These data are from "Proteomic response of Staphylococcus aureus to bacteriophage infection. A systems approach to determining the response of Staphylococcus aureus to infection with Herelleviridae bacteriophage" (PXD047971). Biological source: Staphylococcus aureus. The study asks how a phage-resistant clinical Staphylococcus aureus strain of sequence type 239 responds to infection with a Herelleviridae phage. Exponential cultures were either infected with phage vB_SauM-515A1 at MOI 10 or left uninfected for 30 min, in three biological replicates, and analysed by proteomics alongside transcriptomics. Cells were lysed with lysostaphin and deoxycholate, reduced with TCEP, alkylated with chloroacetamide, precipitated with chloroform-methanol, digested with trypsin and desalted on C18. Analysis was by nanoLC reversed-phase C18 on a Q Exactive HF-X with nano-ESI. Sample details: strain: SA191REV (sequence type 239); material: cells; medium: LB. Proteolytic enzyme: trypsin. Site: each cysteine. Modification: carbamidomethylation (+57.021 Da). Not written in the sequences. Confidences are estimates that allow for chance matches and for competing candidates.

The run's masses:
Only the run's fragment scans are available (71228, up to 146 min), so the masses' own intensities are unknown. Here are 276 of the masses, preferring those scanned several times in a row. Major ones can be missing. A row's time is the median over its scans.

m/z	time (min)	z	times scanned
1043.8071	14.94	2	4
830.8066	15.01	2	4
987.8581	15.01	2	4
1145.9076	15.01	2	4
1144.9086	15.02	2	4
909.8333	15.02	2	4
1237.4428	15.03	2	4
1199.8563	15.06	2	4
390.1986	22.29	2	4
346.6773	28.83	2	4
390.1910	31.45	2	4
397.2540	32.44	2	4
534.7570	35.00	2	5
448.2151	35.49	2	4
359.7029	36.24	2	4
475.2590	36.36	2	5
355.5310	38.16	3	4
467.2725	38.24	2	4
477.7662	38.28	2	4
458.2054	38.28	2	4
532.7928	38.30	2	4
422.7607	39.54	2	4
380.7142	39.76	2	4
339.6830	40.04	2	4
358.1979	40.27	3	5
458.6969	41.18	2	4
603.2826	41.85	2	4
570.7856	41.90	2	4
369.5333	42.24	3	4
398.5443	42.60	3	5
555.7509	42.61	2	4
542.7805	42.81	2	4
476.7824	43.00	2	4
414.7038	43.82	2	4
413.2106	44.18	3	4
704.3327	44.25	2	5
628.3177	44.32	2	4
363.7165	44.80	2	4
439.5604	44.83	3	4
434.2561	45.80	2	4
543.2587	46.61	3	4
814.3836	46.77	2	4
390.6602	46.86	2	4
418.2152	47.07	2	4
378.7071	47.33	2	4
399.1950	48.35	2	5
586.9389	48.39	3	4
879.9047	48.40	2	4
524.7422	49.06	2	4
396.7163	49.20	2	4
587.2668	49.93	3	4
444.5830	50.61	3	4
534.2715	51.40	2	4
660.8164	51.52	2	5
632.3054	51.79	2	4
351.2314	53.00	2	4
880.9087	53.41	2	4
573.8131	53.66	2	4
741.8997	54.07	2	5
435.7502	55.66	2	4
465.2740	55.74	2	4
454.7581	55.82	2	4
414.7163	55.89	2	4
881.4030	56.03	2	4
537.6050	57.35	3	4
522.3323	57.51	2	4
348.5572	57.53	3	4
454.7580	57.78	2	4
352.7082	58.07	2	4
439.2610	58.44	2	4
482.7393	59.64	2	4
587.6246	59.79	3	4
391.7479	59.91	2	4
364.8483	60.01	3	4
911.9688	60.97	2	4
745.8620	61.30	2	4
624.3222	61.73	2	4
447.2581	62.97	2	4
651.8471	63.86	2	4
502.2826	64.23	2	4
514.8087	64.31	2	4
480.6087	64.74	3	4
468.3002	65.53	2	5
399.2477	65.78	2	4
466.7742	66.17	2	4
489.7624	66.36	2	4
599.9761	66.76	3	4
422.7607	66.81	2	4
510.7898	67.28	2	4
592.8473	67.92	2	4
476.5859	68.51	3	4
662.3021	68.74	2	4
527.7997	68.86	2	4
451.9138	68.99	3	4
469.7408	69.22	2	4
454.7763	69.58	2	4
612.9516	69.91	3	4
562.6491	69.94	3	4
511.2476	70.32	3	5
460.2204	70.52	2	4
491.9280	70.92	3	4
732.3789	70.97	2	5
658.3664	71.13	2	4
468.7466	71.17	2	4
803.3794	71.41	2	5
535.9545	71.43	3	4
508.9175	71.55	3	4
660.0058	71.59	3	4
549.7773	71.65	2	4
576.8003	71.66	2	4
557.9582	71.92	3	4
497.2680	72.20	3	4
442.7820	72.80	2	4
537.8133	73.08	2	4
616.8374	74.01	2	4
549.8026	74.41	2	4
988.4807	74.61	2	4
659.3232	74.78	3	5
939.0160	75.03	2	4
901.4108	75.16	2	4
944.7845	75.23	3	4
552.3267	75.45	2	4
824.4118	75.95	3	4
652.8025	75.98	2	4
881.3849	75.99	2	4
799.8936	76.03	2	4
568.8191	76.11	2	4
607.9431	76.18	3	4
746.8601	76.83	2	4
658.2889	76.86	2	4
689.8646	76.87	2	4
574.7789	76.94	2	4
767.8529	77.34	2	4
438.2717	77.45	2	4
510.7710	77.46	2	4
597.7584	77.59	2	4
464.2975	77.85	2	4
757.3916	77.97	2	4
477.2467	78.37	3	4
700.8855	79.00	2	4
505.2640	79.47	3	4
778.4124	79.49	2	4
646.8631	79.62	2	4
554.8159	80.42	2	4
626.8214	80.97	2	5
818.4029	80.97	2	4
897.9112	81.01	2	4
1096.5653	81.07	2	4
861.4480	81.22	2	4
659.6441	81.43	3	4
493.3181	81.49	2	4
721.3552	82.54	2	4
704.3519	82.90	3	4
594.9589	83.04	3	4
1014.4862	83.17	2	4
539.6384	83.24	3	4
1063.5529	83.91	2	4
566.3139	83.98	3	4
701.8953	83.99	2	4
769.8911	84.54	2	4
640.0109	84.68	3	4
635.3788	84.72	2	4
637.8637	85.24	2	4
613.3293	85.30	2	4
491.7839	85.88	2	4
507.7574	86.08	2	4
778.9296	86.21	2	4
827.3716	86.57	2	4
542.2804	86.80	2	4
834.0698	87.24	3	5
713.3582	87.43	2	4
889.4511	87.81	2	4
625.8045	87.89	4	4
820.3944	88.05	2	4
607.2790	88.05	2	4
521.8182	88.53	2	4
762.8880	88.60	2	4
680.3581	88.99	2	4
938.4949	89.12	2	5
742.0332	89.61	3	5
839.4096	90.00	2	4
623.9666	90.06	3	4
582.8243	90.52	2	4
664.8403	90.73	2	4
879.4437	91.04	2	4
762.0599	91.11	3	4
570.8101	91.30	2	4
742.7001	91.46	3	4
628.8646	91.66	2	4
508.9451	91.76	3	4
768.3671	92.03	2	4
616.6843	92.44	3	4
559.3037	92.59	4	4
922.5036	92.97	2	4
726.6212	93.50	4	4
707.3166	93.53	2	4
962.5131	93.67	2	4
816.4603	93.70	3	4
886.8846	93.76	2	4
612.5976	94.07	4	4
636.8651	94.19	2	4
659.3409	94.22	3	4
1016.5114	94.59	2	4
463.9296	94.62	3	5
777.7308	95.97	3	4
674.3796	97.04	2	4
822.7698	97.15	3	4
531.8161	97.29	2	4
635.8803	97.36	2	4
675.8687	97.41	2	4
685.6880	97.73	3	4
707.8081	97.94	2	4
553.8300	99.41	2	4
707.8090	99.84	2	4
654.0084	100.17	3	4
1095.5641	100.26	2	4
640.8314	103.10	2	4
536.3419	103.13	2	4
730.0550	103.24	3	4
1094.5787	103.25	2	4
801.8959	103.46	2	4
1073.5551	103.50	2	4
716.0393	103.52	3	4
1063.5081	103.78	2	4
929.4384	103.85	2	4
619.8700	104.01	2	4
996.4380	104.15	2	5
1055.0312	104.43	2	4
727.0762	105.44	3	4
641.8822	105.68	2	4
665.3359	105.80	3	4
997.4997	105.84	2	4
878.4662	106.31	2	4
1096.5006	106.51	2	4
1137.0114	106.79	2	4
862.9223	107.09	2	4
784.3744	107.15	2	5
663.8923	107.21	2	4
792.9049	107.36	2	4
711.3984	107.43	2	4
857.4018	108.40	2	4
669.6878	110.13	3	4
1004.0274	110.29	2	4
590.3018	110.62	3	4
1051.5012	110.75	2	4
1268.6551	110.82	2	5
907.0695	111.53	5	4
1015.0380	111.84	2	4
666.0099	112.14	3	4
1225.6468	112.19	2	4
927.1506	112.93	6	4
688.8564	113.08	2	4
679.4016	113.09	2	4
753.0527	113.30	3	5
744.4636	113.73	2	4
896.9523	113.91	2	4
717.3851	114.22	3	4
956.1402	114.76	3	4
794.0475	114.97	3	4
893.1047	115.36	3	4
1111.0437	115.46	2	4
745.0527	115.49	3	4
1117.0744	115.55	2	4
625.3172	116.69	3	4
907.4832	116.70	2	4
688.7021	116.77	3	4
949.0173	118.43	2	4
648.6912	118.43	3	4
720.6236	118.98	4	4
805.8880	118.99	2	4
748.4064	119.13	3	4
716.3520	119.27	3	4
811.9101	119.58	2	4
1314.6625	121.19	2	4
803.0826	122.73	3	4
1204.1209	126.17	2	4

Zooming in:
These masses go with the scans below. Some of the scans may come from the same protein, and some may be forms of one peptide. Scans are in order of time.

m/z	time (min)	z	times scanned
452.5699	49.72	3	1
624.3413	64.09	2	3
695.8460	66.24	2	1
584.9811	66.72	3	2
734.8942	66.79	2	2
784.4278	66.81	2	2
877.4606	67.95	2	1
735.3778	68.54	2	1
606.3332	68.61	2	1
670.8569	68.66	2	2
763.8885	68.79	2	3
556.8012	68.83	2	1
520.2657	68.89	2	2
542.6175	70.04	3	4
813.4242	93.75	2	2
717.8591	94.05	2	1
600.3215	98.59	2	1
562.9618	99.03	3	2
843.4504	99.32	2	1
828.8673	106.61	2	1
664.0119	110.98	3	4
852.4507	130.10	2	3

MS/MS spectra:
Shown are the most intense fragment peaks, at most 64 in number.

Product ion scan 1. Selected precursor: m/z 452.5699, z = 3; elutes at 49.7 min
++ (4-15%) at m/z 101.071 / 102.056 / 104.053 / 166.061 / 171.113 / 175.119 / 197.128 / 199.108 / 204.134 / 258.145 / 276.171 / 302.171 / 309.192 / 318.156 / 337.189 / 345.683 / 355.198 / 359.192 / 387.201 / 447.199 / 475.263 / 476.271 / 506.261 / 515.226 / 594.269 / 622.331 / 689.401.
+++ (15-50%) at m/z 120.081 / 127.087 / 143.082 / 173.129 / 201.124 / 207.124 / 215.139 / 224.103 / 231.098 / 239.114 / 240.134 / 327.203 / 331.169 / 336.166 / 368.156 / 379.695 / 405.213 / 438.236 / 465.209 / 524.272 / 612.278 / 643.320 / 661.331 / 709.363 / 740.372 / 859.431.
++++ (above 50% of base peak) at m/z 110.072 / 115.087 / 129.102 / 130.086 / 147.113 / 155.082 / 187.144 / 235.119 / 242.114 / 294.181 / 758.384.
Peak labels:
- 115.09: a2
- 758.38: y6
- 129.10: y1-H2O
- 110.07: imm H
- 235.12: internal PH
- 187.14: internal IT-CO
- 294.18: y2
- 155.08: internal PG
- 147.11: y1
- 130.09: y1-NH3
- 242.11: internal PGS
- 524.27: y4
- 173.13: internal SI-CO
- 120.08: imm F
- 143.08: b2
- 661.33: y5
- 240.13: b3
- 127.09: internal PG-CO
- 215.14: internal IT
- 224.10: internal PGS-H2O
- 859.43: y7
- 201.12: internal SI
- 465.21: internal PHTE
- 405.21: y3-H2O
- 231.10: internal TE
- 740.37: y6-H2O
- 331.17: y5++
- 379.70: y6++
- 643.32: y5-H2O
- 336.17: internal TPH
- 239.11: internal HT
- 368.16: internal HTE
- 612.28: internal PHTEF
- 207.12: internal PH-CO
- 318.16: internal TPH-H2O
- 359.19: internal GSIT
- 171.11: internal TP-CO
- 102.06: imm E
- 258.15: internal GSI
- 355.20: internal PGSI
- 197.13: internal IT-H2O
- 199.11: internal TP
- 515.23: internal HTEF
- 302.17: internal SIT
- 506.26: y4-H2O
- 276.17: y2-H2O
Call: AAPGSITPHTEFK (0.99)

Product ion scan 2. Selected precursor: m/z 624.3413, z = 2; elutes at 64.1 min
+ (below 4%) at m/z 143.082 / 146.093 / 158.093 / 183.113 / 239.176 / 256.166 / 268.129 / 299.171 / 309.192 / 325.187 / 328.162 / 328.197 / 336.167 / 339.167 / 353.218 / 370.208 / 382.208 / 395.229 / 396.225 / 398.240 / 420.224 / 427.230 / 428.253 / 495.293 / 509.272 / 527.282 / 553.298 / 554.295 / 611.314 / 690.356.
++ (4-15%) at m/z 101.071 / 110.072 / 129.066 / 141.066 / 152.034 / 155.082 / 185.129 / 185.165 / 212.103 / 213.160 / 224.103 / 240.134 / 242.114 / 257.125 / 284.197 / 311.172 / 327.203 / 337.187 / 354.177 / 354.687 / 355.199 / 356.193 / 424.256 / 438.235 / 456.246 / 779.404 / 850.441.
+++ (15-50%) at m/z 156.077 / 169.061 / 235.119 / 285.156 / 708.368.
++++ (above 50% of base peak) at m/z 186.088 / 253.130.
Peak labels:
- 186.09: b2
- 253.13: y2
- 156.08: y1
- 235.12: y2-H2O
- 285.16: b3
- 169.06: b2-NH3
- 708.37: y7
- 110.07: imm H
- 213.16: internal VL
- 354.18: y3
- 242.11: internal PGS
- 185.17: internal VL-CO
- 456.25: internal PGSIT
- 284.20: internal VLA
- 224.10: internal PGS-H2O
- 185.13: internal LA
- 355.20: internal PGSI
- 101.07: imm Q
- 779.40: y8
- 240.13: internal AAP
- 850.44: y9
- 155.08: internal PG
- 354.69: y7++
- 611.31: y6
- 398.24: b4
- 336.17: y3-H2O
- 353.22: internal LAAP
- 143.08: internal AA
- 158.09: a2
- 554.30: y5
- 690.36: y7-H2O
- 268.13: b3-NH3
- 553.30: internal PGSITP
- 256.17: internal LAA
Call: GQVLAAPGSITPH (0.99)

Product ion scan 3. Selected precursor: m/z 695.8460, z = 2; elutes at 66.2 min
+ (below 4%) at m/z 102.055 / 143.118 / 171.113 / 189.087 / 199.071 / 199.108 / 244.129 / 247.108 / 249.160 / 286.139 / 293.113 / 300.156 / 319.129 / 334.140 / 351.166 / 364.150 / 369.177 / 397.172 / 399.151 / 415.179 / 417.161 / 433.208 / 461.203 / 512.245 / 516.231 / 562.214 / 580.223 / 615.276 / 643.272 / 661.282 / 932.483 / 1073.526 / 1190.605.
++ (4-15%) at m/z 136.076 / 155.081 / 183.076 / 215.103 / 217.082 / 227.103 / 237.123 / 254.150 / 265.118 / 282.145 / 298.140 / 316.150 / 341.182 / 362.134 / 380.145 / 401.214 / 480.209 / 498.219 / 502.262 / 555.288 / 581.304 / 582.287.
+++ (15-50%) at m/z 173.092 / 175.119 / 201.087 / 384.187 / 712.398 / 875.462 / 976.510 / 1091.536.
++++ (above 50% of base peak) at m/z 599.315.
Peak labels:
- 599.32: y5
- 201.09: b2
- 712.40: y6
- 173.09: a2
- 384.19: y3-NH3
- 175.12: y1
- 875.46: y7
- 1091.54: y9
- 976.51: y8
- 183.08: b2-H2O
- 401.21: y3
- 581.30: y5-H2O
- 136.08: imm Y
- 217.08: internal DT
- 498.22: b5-H2O
- 362.13: internal DTY-H2O
- 298.14: internal VDT-H2O
- 282.15: b3-H2O
- 582.29: y5-NH3
- 215.10: internal VD
- 316.15: internal VDT
- 265.12: internal TY
- 227.10: internal PE
- 237.12: internal TY-CO
- 380.15: internal DTY
- 502.26: y4
- 102.06: a1
- 397.17: b4-H2O
- 171.11: internal AV
- 199.07: internal DT-H2O
- 300.16: b3
- 1190.61: y10
- 199.11: internal PT
- 1073.53: y9-H2O
- 143.12: internal AV-CO
- 247.11: internal TY-H2O
- 415.18: b4
- 516.23: b5
- 661.28: b6-H2O
- 286.14: internal AVD
- 189.09: internal DT-CO
Call: EAVDTYIPTPER (0.99)

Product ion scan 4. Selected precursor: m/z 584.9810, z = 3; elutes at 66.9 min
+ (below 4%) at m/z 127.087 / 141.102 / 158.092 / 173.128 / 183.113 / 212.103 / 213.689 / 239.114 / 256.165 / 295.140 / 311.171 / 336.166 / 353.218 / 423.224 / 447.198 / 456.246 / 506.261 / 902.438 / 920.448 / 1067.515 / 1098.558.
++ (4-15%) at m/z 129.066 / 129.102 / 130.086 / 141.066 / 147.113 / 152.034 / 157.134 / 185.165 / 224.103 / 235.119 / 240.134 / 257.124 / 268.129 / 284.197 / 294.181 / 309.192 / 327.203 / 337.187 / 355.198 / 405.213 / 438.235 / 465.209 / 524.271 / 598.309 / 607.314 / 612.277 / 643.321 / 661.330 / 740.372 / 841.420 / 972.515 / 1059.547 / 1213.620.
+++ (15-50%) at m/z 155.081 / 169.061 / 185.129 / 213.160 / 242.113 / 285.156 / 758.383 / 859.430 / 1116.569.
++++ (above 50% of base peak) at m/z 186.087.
Relative to scan 1, this peptide measures about 397.23 Da heavier. Shared peaks include scan 1's y1, y2, y4, y5, y6 and y7.
Peak labels:
- 186.09: b2
- 758.38: y6
- 169.06: b2-NH3
- 285.16: b3
- 242.11: internal PGS
- 213.16: internal VL
- 859.43: y7
- 185.13: internal LA
- 1116.57: y10
- 155.08: internal PG
- 294.18: y2
- 235.12: internal PH
- 524.27: y4
- 185.17: internal VL-CO
- 607.31: y11++
- 284.20: internal VLA
- 661.33: y5
- 1213.62: y11
- 224.10: internal PGS-H2O
- 1059.55: y9
- 740.37: y6-H2O
- 465.21: internal PHTE
- 157.13: internal LA-CO
- 147.11: y1
- 598.31: y11-H2O++
- 972.52: y8
- 240.13: internal AAP
- 129.10: y1-H2O
- 612.28: internal PHTEF
- 643.32: y5-H2O
- 355.20: internal PGSI
- 405.21: y3-H2O
- 130.09: y1-NH3
- 841.42: y7-H2O
- 268.13: b3-NH3
- 127.09: internal PG-CO
- 1098.56: y10-H2O
- 336.17: internal TPH
- 456.25: internal PGSIT
- 239.11: internal HT
- 423.22: y3
- 158.09: a2
- 353.22: internal LAAP
- 506.26: y4-H2O
- 256.17: internal LAA
Call: GQVLAAPGSITPHTEFK (0.99)

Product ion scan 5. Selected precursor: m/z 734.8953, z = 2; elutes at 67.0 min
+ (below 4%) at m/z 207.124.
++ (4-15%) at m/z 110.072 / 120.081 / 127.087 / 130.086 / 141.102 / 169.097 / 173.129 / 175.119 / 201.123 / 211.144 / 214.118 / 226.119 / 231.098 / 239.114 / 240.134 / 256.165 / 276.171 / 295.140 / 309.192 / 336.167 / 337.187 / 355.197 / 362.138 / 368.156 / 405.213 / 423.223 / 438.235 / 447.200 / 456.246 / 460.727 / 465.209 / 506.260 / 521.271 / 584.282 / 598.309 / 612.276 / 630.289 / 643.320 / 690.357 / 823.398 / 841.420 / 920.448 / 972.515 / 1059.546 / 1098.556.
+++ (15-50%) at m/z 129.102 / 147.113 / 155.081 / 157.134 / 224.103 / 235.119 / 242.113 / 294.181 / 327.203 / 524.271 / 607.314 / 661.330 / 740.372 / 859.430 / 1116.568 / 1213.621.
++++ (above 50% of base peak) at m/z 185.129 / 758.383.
Relative to scan 1, this peptide measures about 113.09 Da heavier. The peaks in common include that scan's y1, y2, y4, y5, y6 and y7. Moved by the same mass: that scan's b2 to 256.17 (b3 here).
Peak labels:
- 185.13: b2
- 758.38: y6
- 157.13: a2
- 242.11: internal PGS
- 155.08: internal PG
- 294.18: y2
- 1116.57: y10
- 859.43: y7
- 235.12: internal PH
- 524.27: y4
- 661.33: y5
- 147.11: y1
- 224.10: internal PGS-H2O
- 607.31: y11++
- 129.10: y1-H2O
- 1213.62: y11
- 740.37: y6-H2O
- 465.21: internal PHTE
- 1059.55: y9
- 141.10: internal AP-CO
- 256.17: b3
- 110.07: imm H
- 127.09: internal PG-CO
- 612.28: internal PHTEF
- 231.10: internal TE
- 130.09: y1-NH3
- 355.20: internal PGSI
- 120.08: imm F
- 336.17: internal TPH
- 972.52: y8
- 598.31: y11-H2O++
- 169.10: internal AP
- 643.32: y5-H2O
- 405.21: y3-H2O
- 173.13: internal SI-CO
- 456.25: internal PGSIT
- 841.42: y7-H2O
- 1098.56: y10-H2O
- 423.22: y3
- 226.12: internal APG
- 506.26: y4-H2O
- 239.11: internal HT
- 521.27: y9-H2O++
- 368.16: internal HTE
- 240.13: internal AAP
- 276.17: y2-H2O
- 201.12: internal SI
- 207.12: internal PH-CO
Call: LAAPGSITPHTEFK (0.99)

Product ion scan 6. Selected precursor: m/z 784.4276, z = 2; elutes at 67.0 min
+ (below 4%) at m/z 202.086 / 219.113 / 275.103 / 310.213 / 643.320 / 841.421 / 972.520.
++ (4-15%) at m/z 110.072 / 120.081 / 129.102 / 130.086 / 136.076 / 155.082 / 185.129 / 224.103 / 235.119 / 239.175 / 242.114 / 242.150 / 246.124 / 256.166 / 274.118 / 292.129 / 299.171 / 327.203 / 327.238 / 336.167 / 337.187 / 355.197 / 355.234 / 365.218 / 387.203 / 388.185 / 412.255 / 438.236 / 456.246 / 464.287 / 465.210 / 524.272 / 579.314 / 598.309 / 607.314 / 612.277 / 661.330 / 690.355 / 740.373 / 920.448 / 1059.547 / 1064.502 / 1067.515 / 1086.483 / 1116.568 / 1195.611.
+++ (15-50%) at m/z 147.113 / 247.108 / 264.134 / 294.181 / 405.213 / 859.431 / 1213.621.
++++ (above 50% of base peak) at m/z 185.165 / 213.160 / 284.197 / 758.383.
Relative to scan 5, this peptide measures about 99.06 Da heavier. Shared peaks include that scan's y5, y6, y7, y8, y9, y10, y11 and y11++. Moved by the same mass: that scan's b2 to 284.20 (b3 here), b3 to 355.23 (b4 here).
Peak labels:
- 213.16: b2
- 284.20: b3
- 758.38: y6
- 185.17: a2
- 1213.62: y11
- 294.18: y2
- 147.11: y1
- 405.21: y3-H2O
- 859.43: y7
- 129.10: y1-H2O
- 235.12: internal PH
- 242.11: internal PGS
- 1116.57: y10
- 524.27: y4
- 661.33: y5
- 740.37: y6-H2O
- 607.31: y11++
- 185.13: internal LA
- 155.08: internal PG
- 120.08: imm F
- 130.09: y1-NH3
- 256.17: internal LAA
- 465.21: internal PHTE
- 612.28: internal PHTEF
- 1195.61: y11-H2O
- 110.07: imm H
- 1059.55: y9
- 224.10: internal PGS-H2O
- 327.24: a4
- 336.17: internal TPH
- 598.31: y11-H2O++
- 355.23: b4
- 355.20: internal PGSI
- 456.25: internal PGSIT
- 643.32: y5-H2O
- 972.52: y8
- 841.42: y7-H2O
Call: VLAAPGSITPHTEFK (0.99)

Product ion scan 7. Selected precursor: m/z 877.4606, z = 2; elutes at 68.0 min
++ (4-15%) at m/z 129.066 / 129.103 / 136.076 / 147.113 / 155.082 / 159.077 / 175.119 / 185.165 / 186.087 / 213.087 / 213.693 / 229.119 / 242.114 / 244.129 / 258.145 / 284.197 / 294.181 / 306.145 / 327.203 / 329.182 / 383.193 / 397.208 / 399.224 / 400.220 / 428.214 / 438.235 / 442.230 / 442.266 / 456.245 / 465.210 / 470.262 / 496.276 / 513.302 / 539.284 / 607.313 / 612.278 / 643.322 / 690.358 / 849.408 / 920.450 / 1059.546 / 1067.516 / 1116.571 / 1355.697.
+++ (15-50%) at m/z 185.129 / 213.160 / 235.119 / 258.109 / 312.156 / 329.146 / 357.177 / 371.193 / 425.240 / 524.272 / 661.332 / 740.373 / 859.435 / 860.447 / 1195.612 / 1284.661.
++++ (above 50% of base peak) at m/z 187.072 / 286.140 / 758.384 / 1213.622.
Compared with scan 4, the neutral mass is about 0.99 Da heavier. Recurring here: scan 4's y4, y5, y6, y7, y9, y10, y11 and y11++. Moved by the same mass: that scan's b2 to 187.07, b3 to 286.14.
Peak labels:
- 758.38: y6
- 1213.62: y11
- 286.14: b3
- 187.07: b2
- 235.12: internal PH
- 524.27: y4
- 1195.61: y11-H2O
- 859.44: y7
- 185.13: internal LA
- 213.16: internal VL
- 740.37: y6-H2O
- 1284.66: y12
- 661.33: y5
- 1116.57: y10
- 294.18: y2
- 284.20: internal VLA
- 612.28: internal PHTEF
- 465.21: internal PHTE
- 185.17: internal VL-CO
- 258.15: a3
- 470.26: b5
- 442.27: a5
- 1355.70: y13
- 129.10: y1-H2O
- 229.12: internal Q(+0.98)V
- 159.08: a2
- 399.22: b4
- 147.11: y1
- 607.31: y11++
- 1059.55: y9
- 155.08: internal PG
- 242.11: internal PGS
- 643.32: y5-H2O
- 456.25: internal PGSIT
Call: GQ(+0.98)VLAAPGSITPHTEFK (0.95)

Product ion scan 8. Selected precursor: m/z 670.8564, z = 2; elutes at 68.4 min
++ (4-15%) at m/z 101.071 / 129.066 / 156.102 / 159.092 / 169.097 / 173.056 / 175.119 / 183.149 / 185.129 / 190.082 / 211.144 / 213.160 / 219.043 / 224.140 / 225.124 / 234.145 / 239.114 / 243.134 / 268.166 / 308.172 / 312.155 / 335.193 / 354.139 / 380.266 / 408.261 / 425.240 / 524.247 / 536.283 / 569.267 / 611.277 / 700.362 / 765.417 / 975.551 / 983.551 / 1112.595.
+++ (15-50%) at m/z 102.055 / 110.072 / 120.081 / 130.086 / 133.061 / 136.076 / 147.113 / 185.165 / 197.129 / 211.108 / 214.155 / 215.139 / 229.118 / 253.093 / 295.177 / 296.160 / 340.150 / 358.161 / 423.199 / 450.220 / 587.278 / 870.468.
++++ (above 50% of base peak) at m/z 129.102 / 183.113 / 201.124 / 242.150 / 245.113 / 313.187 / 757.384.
Peak labels:
- 201.12: a2
- 129.10: y1-H2O
- 757.38: y7
- 358.16: b3
- 211.11: b2-H2O
- 110.07: imm H
- 229.12: b2
- 102.06: a1
- 870.47: y8
- 587.28: y5
- 340.15: b3-H2O
- 450.22: y4
- 147.11: y1
- 423.20: internal GLHD
- 130.09: y1-NH3
- 335.19: y3
- 308.17: internal GLH
- 983.55: y9
- 1112.60: y10
- 700.36: y6
- 354.14: internal HDT
- 569.27: y5-H2O
- 234.15: y2
Call: EVEIIGLHDTSK (0.99)

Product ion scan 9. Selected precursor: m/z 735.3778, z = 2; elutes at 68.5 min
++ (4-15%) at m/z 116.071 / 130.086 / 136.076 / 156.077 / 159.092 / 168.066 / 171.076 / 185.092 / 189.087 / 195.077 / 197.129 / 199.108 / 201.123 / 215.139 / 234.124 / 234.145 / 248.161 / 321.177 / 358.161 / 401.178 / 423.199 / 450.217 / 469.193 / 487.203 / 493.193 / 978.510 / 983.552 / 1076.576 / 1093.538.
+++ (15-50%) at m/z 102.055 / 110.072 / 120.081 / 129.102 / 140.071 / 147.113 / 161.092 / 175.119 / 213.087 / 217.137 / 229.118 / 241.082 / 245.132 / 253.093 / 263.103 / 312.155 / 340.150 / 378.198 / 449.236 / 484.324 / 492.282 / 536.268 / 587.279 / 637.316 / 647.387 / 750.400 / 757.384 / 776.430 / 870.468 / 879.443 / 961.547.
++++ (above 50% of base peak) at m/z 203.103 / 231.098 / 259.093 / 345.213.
Compared with scan 8, this peptide measures about 129.04 Da heavier. The peaks in common include that scan's y1, y2, y4, y5, y7, y8 and y9. Shifted by that mass: that scan's b2 to 358.16 (b3 here), b3 to 487.20 (b4 here).
Peak labels:
- 231.10: a2
- 259.09: b2
- 757.38: y7
- 129.10: y1-H2O
- 340.15: b3-H2O
- 110.07: imm H
- 870.47: y8
- 587.28: y5
- 147.11: y1
- 492.28: y9++
- 102.06: a1
- 241.08: b2-H2O
- 234.15: y2
- 358.16: b3
- 423.20: internal GLHD
- 450.22: y4
- 469.19: b4-H2O
- 487.20: b4
- 983.55: y9
- 130.09: y1-NH3
Call: EEVEIIGLHDTSK (0.99)

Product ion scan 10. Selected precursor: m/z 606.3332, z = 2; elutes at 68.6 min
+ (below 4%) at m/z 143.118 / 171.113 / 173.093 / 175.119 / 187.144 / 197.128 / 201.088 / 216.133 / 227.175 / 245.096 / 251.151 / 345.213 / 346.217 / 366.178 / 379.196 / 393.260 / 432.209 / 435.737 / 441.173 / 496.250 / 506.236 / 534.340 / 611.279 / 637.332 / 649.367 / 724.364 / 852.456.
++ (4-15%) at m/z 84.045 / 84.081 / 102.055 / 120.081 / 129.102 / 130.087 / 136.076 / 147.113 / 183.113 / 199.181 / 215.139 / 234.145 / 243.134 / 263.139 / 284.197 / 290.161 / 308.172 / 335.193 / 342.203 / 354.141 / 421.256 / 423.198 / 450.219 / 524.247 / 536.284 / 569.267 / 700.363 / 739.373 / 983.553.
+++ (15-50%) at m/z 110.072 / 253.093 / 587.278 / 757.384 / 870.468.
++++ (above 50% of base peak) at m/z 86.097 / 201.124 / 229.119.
Relative to scan 8, this peptide measures about 129.05 Da lighter. Shared peaks include scan 8's y2, y3, y4, y5, y6, y7, y8 and y9. Moved by the same mass: that scan's b3 to 229.12 (b2 here).
Peak labels:
- 229.12: b2
- 201.12: a2
- 86.10: imm L/I
- 757.38: y7
- 110.07: imm H
- 587.28: y5
- 253.09: internal HD
- 870.47: y8
- 199.18: internal II-CO
- 423.20: internal GLHD
- 215.14: internal EI-CO
- 450.22: y4
- 342.20: b3
- 102.06: imm E
- 335.19: y3
- 147.11: y1
- 129.10: y1-H2O
- 84.08: imm K-NH3
- 308.17: internal GLH
- 130.09: y1-NH3
- 983.55: y9
- 569.27: y5-H2O
- 284.20: internal IIG
- 354.14: internal HDT
- 234.15: y2
- 739.37: y7-H2O
- 700.36: y6
- 243.13: internal EI
- 84.05: imm E-H2O
- 421.26: internal IGLH
- 227.18: internal II
- 379.20: y7++
- 435.74: y8++
- 366.18: internal LHD
- 171.11: internal IG
- 852.46: y8-H2O
- 251.15: internal LH
- 432.21: y4-H2O
- 441.17: internal HDTS
- 143.12: internal IG-CO
- 216.13: y2-H2O
Call: VEIIGLHDTSK (0.99)

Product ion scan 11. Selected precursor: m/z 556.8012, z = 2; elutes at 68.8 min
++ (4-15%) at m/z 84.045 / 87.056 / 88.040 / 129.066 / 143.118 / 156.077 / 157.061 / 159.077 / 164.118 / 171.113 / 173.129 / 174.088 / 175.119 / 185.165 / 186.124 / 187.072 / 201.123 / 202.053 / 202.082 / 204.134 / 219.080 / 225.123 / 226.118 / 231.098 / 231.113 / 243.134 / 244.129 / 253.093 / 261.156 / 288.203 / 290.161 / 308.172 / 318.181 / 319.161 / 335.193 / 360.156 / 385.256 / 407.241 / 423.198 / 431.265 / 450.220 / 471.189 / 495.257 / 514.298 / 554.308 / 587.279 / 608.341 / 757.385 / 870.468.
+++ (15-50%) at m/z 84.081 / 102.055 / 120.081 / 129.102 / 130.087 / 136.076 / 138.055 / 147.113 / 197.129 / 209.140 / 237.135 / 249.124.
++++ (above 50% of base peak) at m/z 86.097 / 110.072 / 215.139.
Against scan 10, this peptide measures about 99.06 Da lighter. Shared peaks include that scan's y1, y3, y4, y5, y7 and y8. Moved by the same mass: that scan's b3 to 243.13 (b2 here).
Peak labels:
- 86.10: imm L/I
- 110.07: imm H
- 215.14: a2
- 129.10: y1-H2O
- 84.08: imm K-NH3
- 147.11: y1
- 130.09: y1-NH3
- 102.06: a1
- 757.39: y7
- 587.28: y5
- 84.05: imm E-H2O
- 243.13: b2
- 308.17: internal GLH
- 423.20: internal GLHD
- 450.22: y4
- 870.47: y8
- 335.19: y3
- 225.12: b2-H2O
- 88.04: imm D
Call: EIIGLHDTSK (0.90)

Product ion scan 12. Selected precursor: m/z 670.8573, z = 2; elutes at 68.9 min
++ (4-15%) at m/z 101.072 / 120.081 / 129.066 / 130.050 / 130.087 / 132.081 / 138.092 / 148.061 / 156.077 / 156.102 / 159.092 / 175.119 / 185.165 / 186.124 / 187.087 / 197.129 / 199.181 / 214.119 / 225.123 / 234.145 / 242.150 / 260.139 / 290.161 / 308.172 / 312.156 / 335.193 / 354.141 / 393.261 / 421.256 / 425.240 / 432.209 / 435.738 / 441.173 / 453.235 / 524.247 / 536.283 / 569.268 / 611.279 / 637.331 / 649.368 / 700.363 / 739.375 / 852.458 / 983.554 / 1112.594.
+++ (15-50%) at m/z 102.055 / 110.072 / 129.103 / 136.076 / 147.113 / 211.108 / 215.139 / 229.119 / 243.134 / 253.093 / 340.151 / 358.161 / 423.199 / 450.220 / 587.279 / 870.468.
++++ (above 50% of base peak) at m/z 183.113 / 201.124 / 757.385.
Same precursor as scan 8 and at about the same time. Recurring here: that scan's y3, y4, y5, y6, y7, y8, y9 and y10.
Peak labels:
- 201.12: a2
- 757.39: y7
- 229.12: b2
- 358.16: b3
- 211.11: b2-H2O
- 870.47: y8
- 102.06: a1
- 587.28: y5
- 110.07: imm H
- 340.15: b3-H2O
- 129.10: y1-H2O
- 253.09: internal HD
- 215.14: internal EI-CO
- 450.22: y4
- 423.20: internal GLHD
- 147.11: y1
- 243.13: internal EI
- 335.19: y3
- 983.55: y9
- 130.09: y1-NH3
- 308.17: internal GLH
- 1112.59: y10
- 569.27: y5-H2O
- 234.15: y2
- 700.36: y6
- 852.46: y8-H2O
- 739.38: y7-H2O
- 354.14: internal HDT
- 421.26: internal IGLH
- 453.24: b4-H2O
- 225.12: internal EI-H2O
- 441.17: internal HDTS
- 432.21: y4-H2O
- 435.74: y8++
Call: EVEIIGLHDTSK (0.99)

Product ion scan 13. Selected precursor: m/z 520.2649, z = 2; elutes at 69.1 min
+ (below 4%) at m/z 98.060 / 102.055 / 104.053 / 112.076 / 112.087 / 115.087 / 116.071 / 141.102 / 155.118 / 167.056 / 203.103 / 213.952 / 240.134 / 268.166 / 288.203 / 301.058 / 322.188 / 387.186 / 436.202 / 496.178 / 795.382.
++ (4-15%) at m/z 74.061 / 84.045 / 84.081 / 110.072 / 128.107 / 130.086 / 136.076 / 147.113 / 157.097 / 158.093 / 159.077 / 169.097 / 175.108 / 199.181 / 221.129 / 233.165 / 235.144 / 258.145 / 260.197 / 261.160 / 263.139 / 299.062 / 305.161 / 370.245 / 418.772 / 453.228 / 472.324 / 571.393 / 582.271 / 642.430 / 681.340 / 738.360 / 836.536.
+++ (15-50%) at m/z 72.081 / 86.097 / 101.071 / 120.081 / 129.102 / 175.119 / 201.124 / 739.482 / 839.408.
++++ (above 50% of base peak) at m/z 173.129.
Peak labels:
- 173.13: a2
- 72.08: imm V
- 839.41: y7
- 175.12: y1
- 120.08: imm F
- 129.10: internal GV-CO
- 201.12: b2
- 582.27: y4
- 74.06: a1
- 738.36: y6
- 453.23: y3
- 305.16: y2-NH3
- 158.09: y1-NH3
- 159.08: internal TG
- 84.05: imm E-H2O
- 157.10: internal GV
- 258.15: internal VTG
- 681.34: y5
- 387.19: internal TGVE
- 102.06: imm E
- 112.09: imm R-NH3
- 104.05: imm M
- 436.20: y3-NH3
- 322.19: y2
- 240.13: internal VTG-H2O
Call: TVTGVEMFR (0.99)

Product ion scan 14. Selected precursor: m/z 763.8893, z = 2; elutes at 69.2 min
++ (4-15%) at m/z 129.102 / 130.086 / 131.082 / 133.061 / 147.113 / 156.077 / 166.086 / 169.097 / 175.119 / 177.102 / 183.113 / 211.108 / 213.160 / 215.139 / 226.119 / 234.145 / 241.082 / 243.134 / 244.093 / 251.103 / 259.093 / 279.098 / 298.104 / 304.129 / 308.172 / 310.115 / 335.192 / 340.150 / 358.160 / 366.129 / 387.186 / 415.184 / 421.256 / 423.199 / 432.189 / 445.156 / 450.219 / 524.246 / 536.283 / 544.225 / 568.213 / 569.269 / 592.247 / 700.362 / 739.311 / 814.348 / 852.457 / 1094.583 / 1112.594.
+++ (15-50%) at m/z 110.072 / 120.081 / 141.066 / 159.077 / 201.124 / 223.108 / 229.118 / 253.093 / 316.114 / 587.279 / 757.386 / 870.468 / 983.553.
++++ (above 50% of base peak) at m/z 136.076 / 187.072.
Relative to scan 9, the neutral mass is about 57.02 Da heavier. The peaks in common include that scan's y1, y2, y4, y5, y7, y8 and y9. Moved by the same mass: scan 9's b2 to 316.11 (b3 here), b3 to 415.18 (b4 here), b4 to 544.23 (b5 here).
Peak labels:
- 187.07: b2
- 316.11: b3
- 757.39: y7
- 159.08: a2
- 110.07: imm H
- 870.47: y8
- 587.28: y5
- 253.09: internal HD
- 983.55: y9
- 229.12: internal EV
- 201.12: internal EV-CO
- 1112.59: y10
- 450.22: y4
- 129.10: y1-H2O
- 423.20: internal GLHD
- 147.11: y1
- 358.16: internal EEV
- 335.19: y3
- 298.10: b3-H2O
- 415.18: b4
- 544.23: b5
- 700.36: y6
- 308.17: internal GLH
- 130.09: y1-NH3
- 340.15: internal EEV-H2O
- 1094.58: y10-H2O
- 387.19: a4
- 569.27: y5-H2O
- 234.15: y2
- 211.11: internal EV-H2O
- 215.14: internal EI-CO
- 259.09: internal EE
- 852.46: y8-H2O
- 241.08: internal EE-H2O
- 421.26: internal IGLH
- 243.13: internal EI
Call: GEEVEIIGLHDTSK (0.99)

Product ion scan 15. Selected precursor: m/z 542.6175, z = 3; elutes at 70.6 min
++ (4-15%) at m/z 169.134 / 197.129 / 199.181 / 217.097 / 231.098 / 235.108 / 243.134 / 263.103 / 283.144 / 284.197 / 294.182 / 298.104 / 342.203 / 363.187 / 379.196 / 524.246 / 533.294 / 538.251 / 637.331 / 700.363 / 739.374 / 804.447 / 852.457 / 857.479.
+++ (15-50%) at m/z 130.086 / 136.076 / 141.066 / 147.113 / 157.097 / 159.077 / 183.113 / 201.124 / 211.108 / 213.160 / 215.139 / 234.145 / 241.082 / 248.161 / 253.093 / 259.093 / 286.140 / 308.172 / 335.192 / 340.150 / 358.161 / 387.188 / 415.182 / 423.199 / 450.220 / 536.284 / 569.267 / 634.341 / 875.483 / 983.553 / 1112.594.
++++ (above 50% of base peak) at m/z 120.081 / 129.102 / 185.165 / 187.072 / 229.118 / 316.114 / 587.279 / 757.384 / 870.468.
Compared with scan 14, this peptide measures about 99.07 Da heavier. Recurring here: that scan's y3, y4, y5, y6, y7, y8, y9 and y10. Moved by the same mass: scan 14's b2 to 286.14 (b3 here), b3 to 415.18 (b4 here).
Peak labels:
- 757.38: y7
- 870.47: y8
- 129.10: a2
- 316.11: internal GEE
- 587.28: y5
- 157.10: b2
- 450.22: y4
- 147.11: y1
- 423.20: internal GLHD
- 983.55: y9
- 1112.59: y10
- 358.16: internal EEV
- 340.15: internal EEV-H2O
- 335.19: y3
- 130.09: y1-NH3
- 415.18: b4
- 234.15: y2
- 286.14: b3
- 308.17: internal GLH
- 387.19: a4
- 569.27: y5-H2O
- 700.36: y6
- 298.10: internal GEE-H2O
- 217.10: y4-NH3++
- 739.37: y7-H2O
- 284.20: internal IIG
- 637.33: b12-H2O++
- 342.20: internal VEI
- 379.20: y7++
- 852.46: y8-H2O
Call: VGEEVEIIGLHDTSK (0.99)

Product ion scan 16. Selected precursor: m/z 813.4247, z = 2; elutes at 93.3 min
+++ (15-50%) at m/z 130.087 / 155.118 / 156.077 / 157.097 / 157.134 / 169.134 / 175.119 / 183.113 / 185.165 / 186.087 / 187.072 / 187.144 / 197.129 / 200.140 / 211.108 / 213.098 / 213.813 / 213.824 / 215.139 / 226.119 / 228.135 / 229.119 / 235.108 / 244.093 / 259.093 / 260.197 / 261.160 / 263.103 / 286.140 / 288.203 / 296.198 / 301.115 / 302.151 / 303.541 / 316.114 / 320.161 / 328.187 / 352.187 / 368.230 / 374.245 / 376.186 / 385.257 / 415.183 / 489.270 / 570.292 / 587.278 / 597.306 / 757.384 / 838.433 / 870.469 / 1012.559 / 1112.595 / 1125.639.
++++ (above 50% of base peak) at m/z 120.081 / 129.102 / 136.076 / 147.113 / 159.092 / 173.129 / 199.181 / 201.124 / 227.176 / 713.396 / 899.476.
Same neutral mass as scan 15, at another charge, but 23 min later. Shared peaks include scan 15's b2, b3, b4, y1, y5, y7, y8 and y10.
Peak labels:
- 129.10: a2
- 147.11: y1
- 757.38: y7
- 130.09: y1-NH3
- 587.28: y5
- 870.47: y8
- 157.10: b2
- 1112.60: y10
- 415.18: b4
- 286.14: b3
Call: VGEEVEIIGLHDTSK (0.90)

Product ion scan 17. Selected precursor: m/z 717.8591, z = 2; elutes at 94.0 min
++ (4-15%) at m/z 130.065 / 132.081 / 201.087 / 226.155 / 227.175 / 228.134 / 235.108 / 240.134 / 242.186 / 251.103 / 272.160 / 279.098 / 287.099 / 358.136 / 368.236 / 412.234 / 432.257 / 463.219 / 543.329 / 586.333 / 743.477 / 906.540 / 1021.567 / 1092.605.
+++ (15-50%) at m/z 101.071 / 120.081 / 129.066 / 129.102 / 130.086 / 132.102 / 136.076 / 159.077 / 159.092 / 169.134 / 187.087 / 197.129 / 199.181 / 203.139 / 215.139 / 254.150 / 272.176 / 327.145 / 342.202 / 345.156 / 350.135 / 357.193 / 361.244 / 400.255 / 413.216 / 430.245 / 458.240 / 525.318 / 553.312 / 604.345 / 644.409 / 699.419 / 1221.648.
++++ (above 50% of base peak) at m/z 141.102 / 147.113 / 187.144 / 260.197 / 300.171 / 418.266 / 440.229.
Peak labels:
- 132.10: y1
- 199.18: a2
- 136.08: imm Y
- 342.20: b3
- 203.14: y2
- 227.18: b2
Call: LLDYAEAGDNIGAL (0.45)

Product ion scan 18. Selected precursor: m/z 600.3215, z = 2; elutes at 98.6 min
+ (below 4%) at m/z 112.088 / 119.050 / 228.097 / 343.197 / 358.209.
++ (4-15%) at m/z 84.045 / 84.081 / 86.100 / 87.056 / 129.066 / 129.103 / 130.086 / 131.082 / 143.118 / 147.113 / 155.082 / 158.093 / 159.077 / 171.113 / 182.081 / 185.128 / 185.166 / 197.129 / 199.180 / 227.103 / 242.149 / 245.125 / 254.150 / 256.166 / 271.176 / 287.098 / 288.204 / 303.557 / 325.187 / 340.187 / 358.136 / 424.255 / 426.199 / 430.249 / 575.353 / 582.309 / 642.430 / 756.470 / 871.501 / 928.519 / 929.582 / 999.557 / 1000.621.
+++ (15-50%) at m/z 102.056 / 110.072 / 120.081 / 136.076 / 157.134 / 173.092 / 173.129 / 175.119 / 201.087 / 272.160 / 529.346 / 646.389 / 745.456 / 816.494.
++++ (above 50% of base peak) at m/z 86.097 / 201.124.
Peak labels:
- 86.10: imm L/I
- 529.35: y5
- 201.09: b2
- 173.09: a2
- 175.12: y1
- 102.06: imm E
- 756.47: y7
- 999.56: y10
- 928.52: y9
- 642.43: y6
- 84.05: imm E-H2O
- 158.09: y1-NH3
- 87.06: imm N
- 358.14: internal AGDN
- 242.15: internal IGA
- 288.20: y2
- 871.50: y8
- 287.10: internal GDN
- 271.18: y2-NH3
- 112.09: imm R-NH3
Call: AEAGDNIGALLR (0.99)

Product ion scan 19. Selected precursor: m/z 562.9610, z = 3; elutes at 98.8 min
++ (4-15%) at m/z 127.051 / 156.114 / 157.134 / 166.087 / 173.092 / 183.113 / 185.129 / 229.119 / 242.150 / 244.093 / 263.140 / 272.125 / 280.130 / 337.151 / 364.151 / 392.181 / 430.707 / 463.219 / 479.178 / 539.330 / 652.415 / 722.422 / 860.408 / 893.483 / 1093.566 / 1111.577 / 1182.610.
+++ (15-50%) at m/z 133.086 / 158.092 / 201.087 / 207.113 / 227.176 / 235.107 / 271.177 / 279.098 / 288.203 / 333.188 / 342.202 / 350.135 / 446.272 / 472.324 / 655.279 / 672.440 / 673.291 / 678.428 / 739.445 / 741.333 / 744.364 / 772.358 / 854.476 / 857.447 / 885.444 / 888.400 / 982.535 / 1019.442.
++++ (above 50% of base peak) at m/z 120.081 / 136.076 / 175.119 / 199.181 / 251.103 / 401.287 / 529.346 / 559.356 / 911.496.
Compared with scan 18, this peptide measures about 487.23 Da heavier. The peaks in common include that scan's y1, y2 and y5.
Peak labels:
- 199.18: a2
- 175.12: y1
- 529.35: y5
- 251.10: internal DY-CO
- 136.08: imm Y
- 911.50: y9
- 401.29: y3
- 472.32: y4
- 279.10: internal DY
- 227.18: b2
- 982.54: y10
- 288.20: y2
- 350.14: internal DYA
- 342.20: b3
- 201.09: internal AE
- 739.45: y7
- 271.18: y2-NH3
- 854.48: y8
- 158.09: y1-NH3
- 207.11: internal YA-CO
- 235.11: internal YA
- 173.09: internal AE-CO
- 1111.58: y11
- 242.15: internal IGA
- 722.42: y7-NH3
- 185.13: internal AL
- 479.18: internal DYAE
- 364.15: internal YAE
- 463.22: internal LDYA
- 1182.61: y12
- 157.13: internal AL-CO
- 272.13: internal AEA
- 1093.57: y11-H2O
- 392.18: internal LDY
- 229.12: internal LD
- 244.09: internal AGD
- 893.48: y9-H2O
Call: LLDYAEAGDN(-17.03)IGALLR (0.75)

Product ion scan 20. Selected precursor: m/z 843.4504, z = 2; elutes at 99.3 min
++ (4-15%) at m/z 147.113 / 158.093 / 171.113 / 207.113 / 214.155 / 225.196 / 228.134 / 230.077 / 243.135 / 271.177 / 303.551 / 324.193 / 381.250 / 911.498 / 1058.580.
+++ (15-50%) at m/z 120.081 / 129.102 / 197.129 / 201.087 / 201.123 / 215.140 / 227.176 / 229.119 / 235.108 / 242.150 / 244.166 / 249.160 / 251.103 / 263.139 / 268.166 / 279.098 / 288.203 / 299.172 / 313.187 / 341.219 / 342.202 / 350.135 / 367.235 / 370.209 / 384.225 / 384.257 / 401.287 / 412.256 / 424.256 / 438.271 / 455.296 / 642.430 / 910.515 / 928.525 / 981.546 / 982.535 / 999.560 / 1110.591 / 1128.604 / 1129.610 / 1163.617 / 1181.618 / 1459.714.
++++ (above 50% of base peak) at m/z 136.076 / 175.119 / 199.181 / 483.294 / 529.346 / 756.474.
Against scan 18, this peptide measures about 486.26 Da heavier. Recurring here: scan 18's y1, y2, y5, y6, y7, y9 and y10.
Peak labels:
- 136.08: imm Y
- 199.18: a2
- 529.35: y5
- 175.12: y1
- 756.47: y7
- 1110.59: y11
- 342.20: b3
- 999.56: y10
- 455.30: y4-NH3
- 251.10: internal DY-CO
- 242.15: internal IGA
- 642.43: y6
- 928.53: y9
- 227.18: b2
- 1163.62: y12-H2O
- 279.10: internal DY
- 981.55: y10-H2O
- 350.14: internal DYA
- 201.12: internal LD-CO
- 1459.71: y14
- 910.52: y9-H2O
- 384.26: y3-NH3
- 229.12: internal LD
- 401.29: y3
- 982.54: y10-NH3
- 235.11: internal YA
- 288.20: y2
- 324.19: b3-H2O
- 271.18: y2-NH3
- 207.11: internal YA-CO
- 911.50: y9-NH3
- 171.11: internal IG
- 230.08: internal DN
- 158.09: y1-NH3
- 228.13: internal NI
Call: LLDYAE(-18.01)AGDNIGALLR (0.85)

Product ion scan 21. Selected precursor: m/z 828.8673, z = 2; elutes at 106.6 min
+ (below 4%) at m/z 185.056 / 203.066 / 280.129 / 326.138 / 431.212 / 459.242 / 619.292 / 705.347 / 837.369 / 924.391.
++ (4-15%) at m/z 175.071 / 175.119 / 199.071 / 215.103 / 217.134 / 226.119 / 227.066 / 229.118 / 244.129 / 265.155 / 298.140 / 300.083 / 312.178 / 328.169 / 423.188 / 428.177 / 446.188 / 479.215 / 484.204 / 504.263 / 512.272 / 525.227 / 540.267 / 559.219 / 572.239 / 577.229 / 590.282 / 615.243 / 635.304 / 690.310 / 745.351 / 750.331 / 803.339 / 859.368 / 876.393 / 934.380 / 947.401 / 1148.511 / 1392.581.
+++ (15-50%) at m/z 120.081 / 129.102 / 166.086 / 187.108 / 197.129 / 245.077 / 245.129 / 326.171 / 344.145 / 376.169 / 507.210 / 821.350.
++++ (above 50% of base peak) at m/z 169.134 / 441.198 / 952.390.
Peak labels:
- 441.20: internal PVED
- 952.39: b8
- 376.17: internal PFM
- 120.08: imm F
- 821.35: b7
- 326.17: internal PVE
- 507.21: internal PFMM
- 166.09: y1
- 344.15: internal VED
- 934.38: b8-H2O
- 1392.58: b12
- 265.16: y2
- 540.27: internal PVEDV
- 690.31: b6
- 328.17: internal MPV
- 803.34: b7-H2O
- 504.26: internal KPFM
- 428.18: b4-H2O
- 590.28: y5-H2O
- 525.23: b9++
- 175.07: a2
- 446.19: b4
- 1148.51: b10
- 300.08: b3-H2O
- 203.07: b2
- 705.35: y6
- 185.06: b2-H2O
- 924.39: a8
Call: DSDKPFMMPVEDVF (0.99)

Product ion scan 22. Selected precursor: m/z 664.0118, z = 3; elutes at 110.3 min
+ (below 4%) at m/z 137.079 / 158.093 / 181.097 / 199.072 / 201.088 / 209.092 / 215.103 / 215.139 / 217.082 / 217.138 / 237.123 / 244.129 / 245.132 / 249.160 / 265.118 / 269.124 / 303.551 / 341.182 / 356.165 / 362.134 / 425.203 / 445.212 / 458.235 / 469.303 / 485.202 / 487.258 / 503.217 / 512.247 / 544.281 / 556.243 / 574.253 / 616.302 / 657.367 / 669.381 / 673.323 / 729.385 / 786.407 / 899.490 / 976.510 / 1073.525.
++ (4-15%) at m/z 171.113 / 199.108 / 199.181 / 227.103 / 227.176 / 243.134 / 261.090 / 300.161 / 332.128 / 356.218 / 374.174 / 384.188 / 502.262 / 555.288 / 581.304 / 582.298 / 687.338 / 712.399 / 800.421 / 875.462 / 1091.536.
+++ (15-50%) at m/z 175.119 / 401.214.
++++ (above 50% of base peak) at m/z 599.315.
Compared with scan 3, the neutral mass is about 599.34 Da heavier. Shared peaks include that scan's y1, y3, y4, y5, y6, y7, y8 and y9. Moved by the same mass: scan 3's b2 to 800.42 (b7 here), b3 to 899.49 (b8 here).
Peak labels:
- 599.32: y5
- 401.21: y3
- 175.12: y1
- 581.30: y5-H2O
- 384.19: y3-NH3
- 199.18: a2
- 712.40: y6
- 356.22: b3
- 227.18: b2
- 171.11: internal AV
- 243.13: internal LE
- 800.42: b7
- 199.11: internal PT
- 332.13: internal MEA
- 300.16: y5++
- 502.26: y4
- 687.34: y12-NH3++
- 875.46: y7
- 261.09: internal ME
- 1091.54: y9
- 227.10: internal PE
- 374.17: internal ELM
- 729.39: b6
- 469.30: b4
- 976.51: y8
- 899.49: b8
- 245.13: internal LM
- 487.26: internal LELM
- 445.21: internal LMEA
- 215.14: internal LE-CO
- 356.17: internal ELM-H2O
- 237.12: internal TY-CO
- 503.22: internal ELME
- 199.07: internal DT-H2O
- 209.09: internal PE-H2O
- 158.09: y1-NH3
- 217.08: internal DT
- 265.12: internal TY
- 181.10: internal PT-H2O
- 201.09: internal EA
- 1073.53: y9-H2O
- 215.10: internal VD
- 425.20: internal PTPE
- 217.14: internal LM-CO
Call: ILELMEAVDTYIPTPER (0.99)

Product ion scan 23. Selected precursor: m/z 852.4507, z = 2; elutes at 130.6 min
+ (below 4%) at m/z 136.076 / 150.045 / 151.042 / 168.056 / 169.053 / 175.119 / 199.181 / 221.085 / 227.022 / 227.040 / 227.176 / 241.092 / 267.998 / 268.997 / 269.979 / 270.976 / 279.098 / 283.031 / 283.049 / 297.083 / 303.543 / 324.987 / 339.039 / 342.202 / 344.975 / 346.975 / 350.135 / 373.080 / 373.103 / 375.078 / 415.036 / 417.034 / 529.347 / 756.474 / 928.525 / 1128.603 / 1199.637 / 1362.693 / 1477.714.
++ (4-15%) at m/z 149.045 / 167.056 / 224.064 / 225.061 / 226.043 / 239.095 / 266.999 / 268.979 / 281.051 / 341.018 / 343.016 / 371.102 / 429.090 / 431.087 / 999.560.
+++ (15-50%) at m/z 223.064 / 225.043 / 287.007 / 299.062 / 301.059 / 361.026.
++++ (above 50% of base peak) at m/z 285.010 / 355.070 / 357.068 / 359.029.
Against scan 20, the neutral mass is about 18.00 Da heavier. Shared peaks include scan 20's b2, b3, y1, y5, y7, y9 and y10. Shifted by that mass: that scan's y11 to 1128.60.
Peak labels:
- 999.56: y10
- 928.53: y9
- 1128.60: y11
- 756.47: y7
- 1199.64: y12
- 199.18: a2
- 342.20: b3
- 136.08: imm Y
- 529.35: y5
- 227.18: b2
- 175.12: y1
- 1362.69: y13
Call: LLDYAEAGDNIGALLR (0.90)

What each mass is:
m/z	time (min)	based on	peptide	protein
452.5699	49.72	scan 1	AAPGSITPHTEFK	tuf
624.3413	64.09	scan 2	GQVLAAPGSITPH	tuf
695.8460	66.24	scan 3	EAVDTYIPTPER	tuf
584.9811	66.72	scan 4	GQVLAAPGSITPHTEFK	tuf
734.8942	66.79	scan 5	LAAPGSITPHTEFK	tuf
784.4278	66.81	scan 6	VLAAPGSITPHTEFK	tuf
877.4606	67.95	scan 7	GQ(+0.98)VLAAPGSITPHTEFK	tuf
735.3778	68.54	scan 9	EEVEIIGLHDTSK	tuf
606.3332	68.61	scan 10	VEIIGLHDTSK	tuf
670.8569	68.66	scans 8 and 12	EVEIIGLHDTSK	tuf
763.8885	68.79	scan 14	GEEVEIIGLHDTSK	tuf
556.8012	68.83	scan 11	EIIGLHDTSK	tuf
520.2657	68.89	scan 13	TVTGVEMFR	tuf
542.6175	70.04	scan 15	VGEEVEIIGLHDTSK	tuf
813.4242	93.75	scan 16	VGEEVEIIGLHDTSK	tuf
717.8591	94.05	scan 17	LLDYAEAGDNIGAL (only a guess)	tuf, if the peptide is right
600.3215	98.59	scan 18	AEAGDNIGALLR	tuf
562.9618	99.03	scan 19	LLDYAEAGDN(-17.03)IGALLR (uncertain)	tuf, if the peptide is right
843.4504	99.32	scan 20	LLDYAE(-18.01)AGDNIGALLR	tuf
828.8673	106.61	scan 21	DSDKPFMMPVEDVF	tuf
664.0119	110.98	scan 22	ILELMEAVDTYIPTPER	tuf
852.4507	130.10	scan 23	LLDYAEAGDNIGALLR	tuf

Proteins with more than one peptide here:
- Scans 1, 2, 3, 4, 5, 6, 7, 8, 9, 10, 11, 12, 13, 14, 15, 16, 18, 20, 21, 22 and 23: 17 peptides of Elongation factor Tu (tuf, P64028). These scans cover residues 189-219, 239-253, 255-263, 265-280 and 290-306 of its 394 residues. Scans 17 and 19 may belong here too.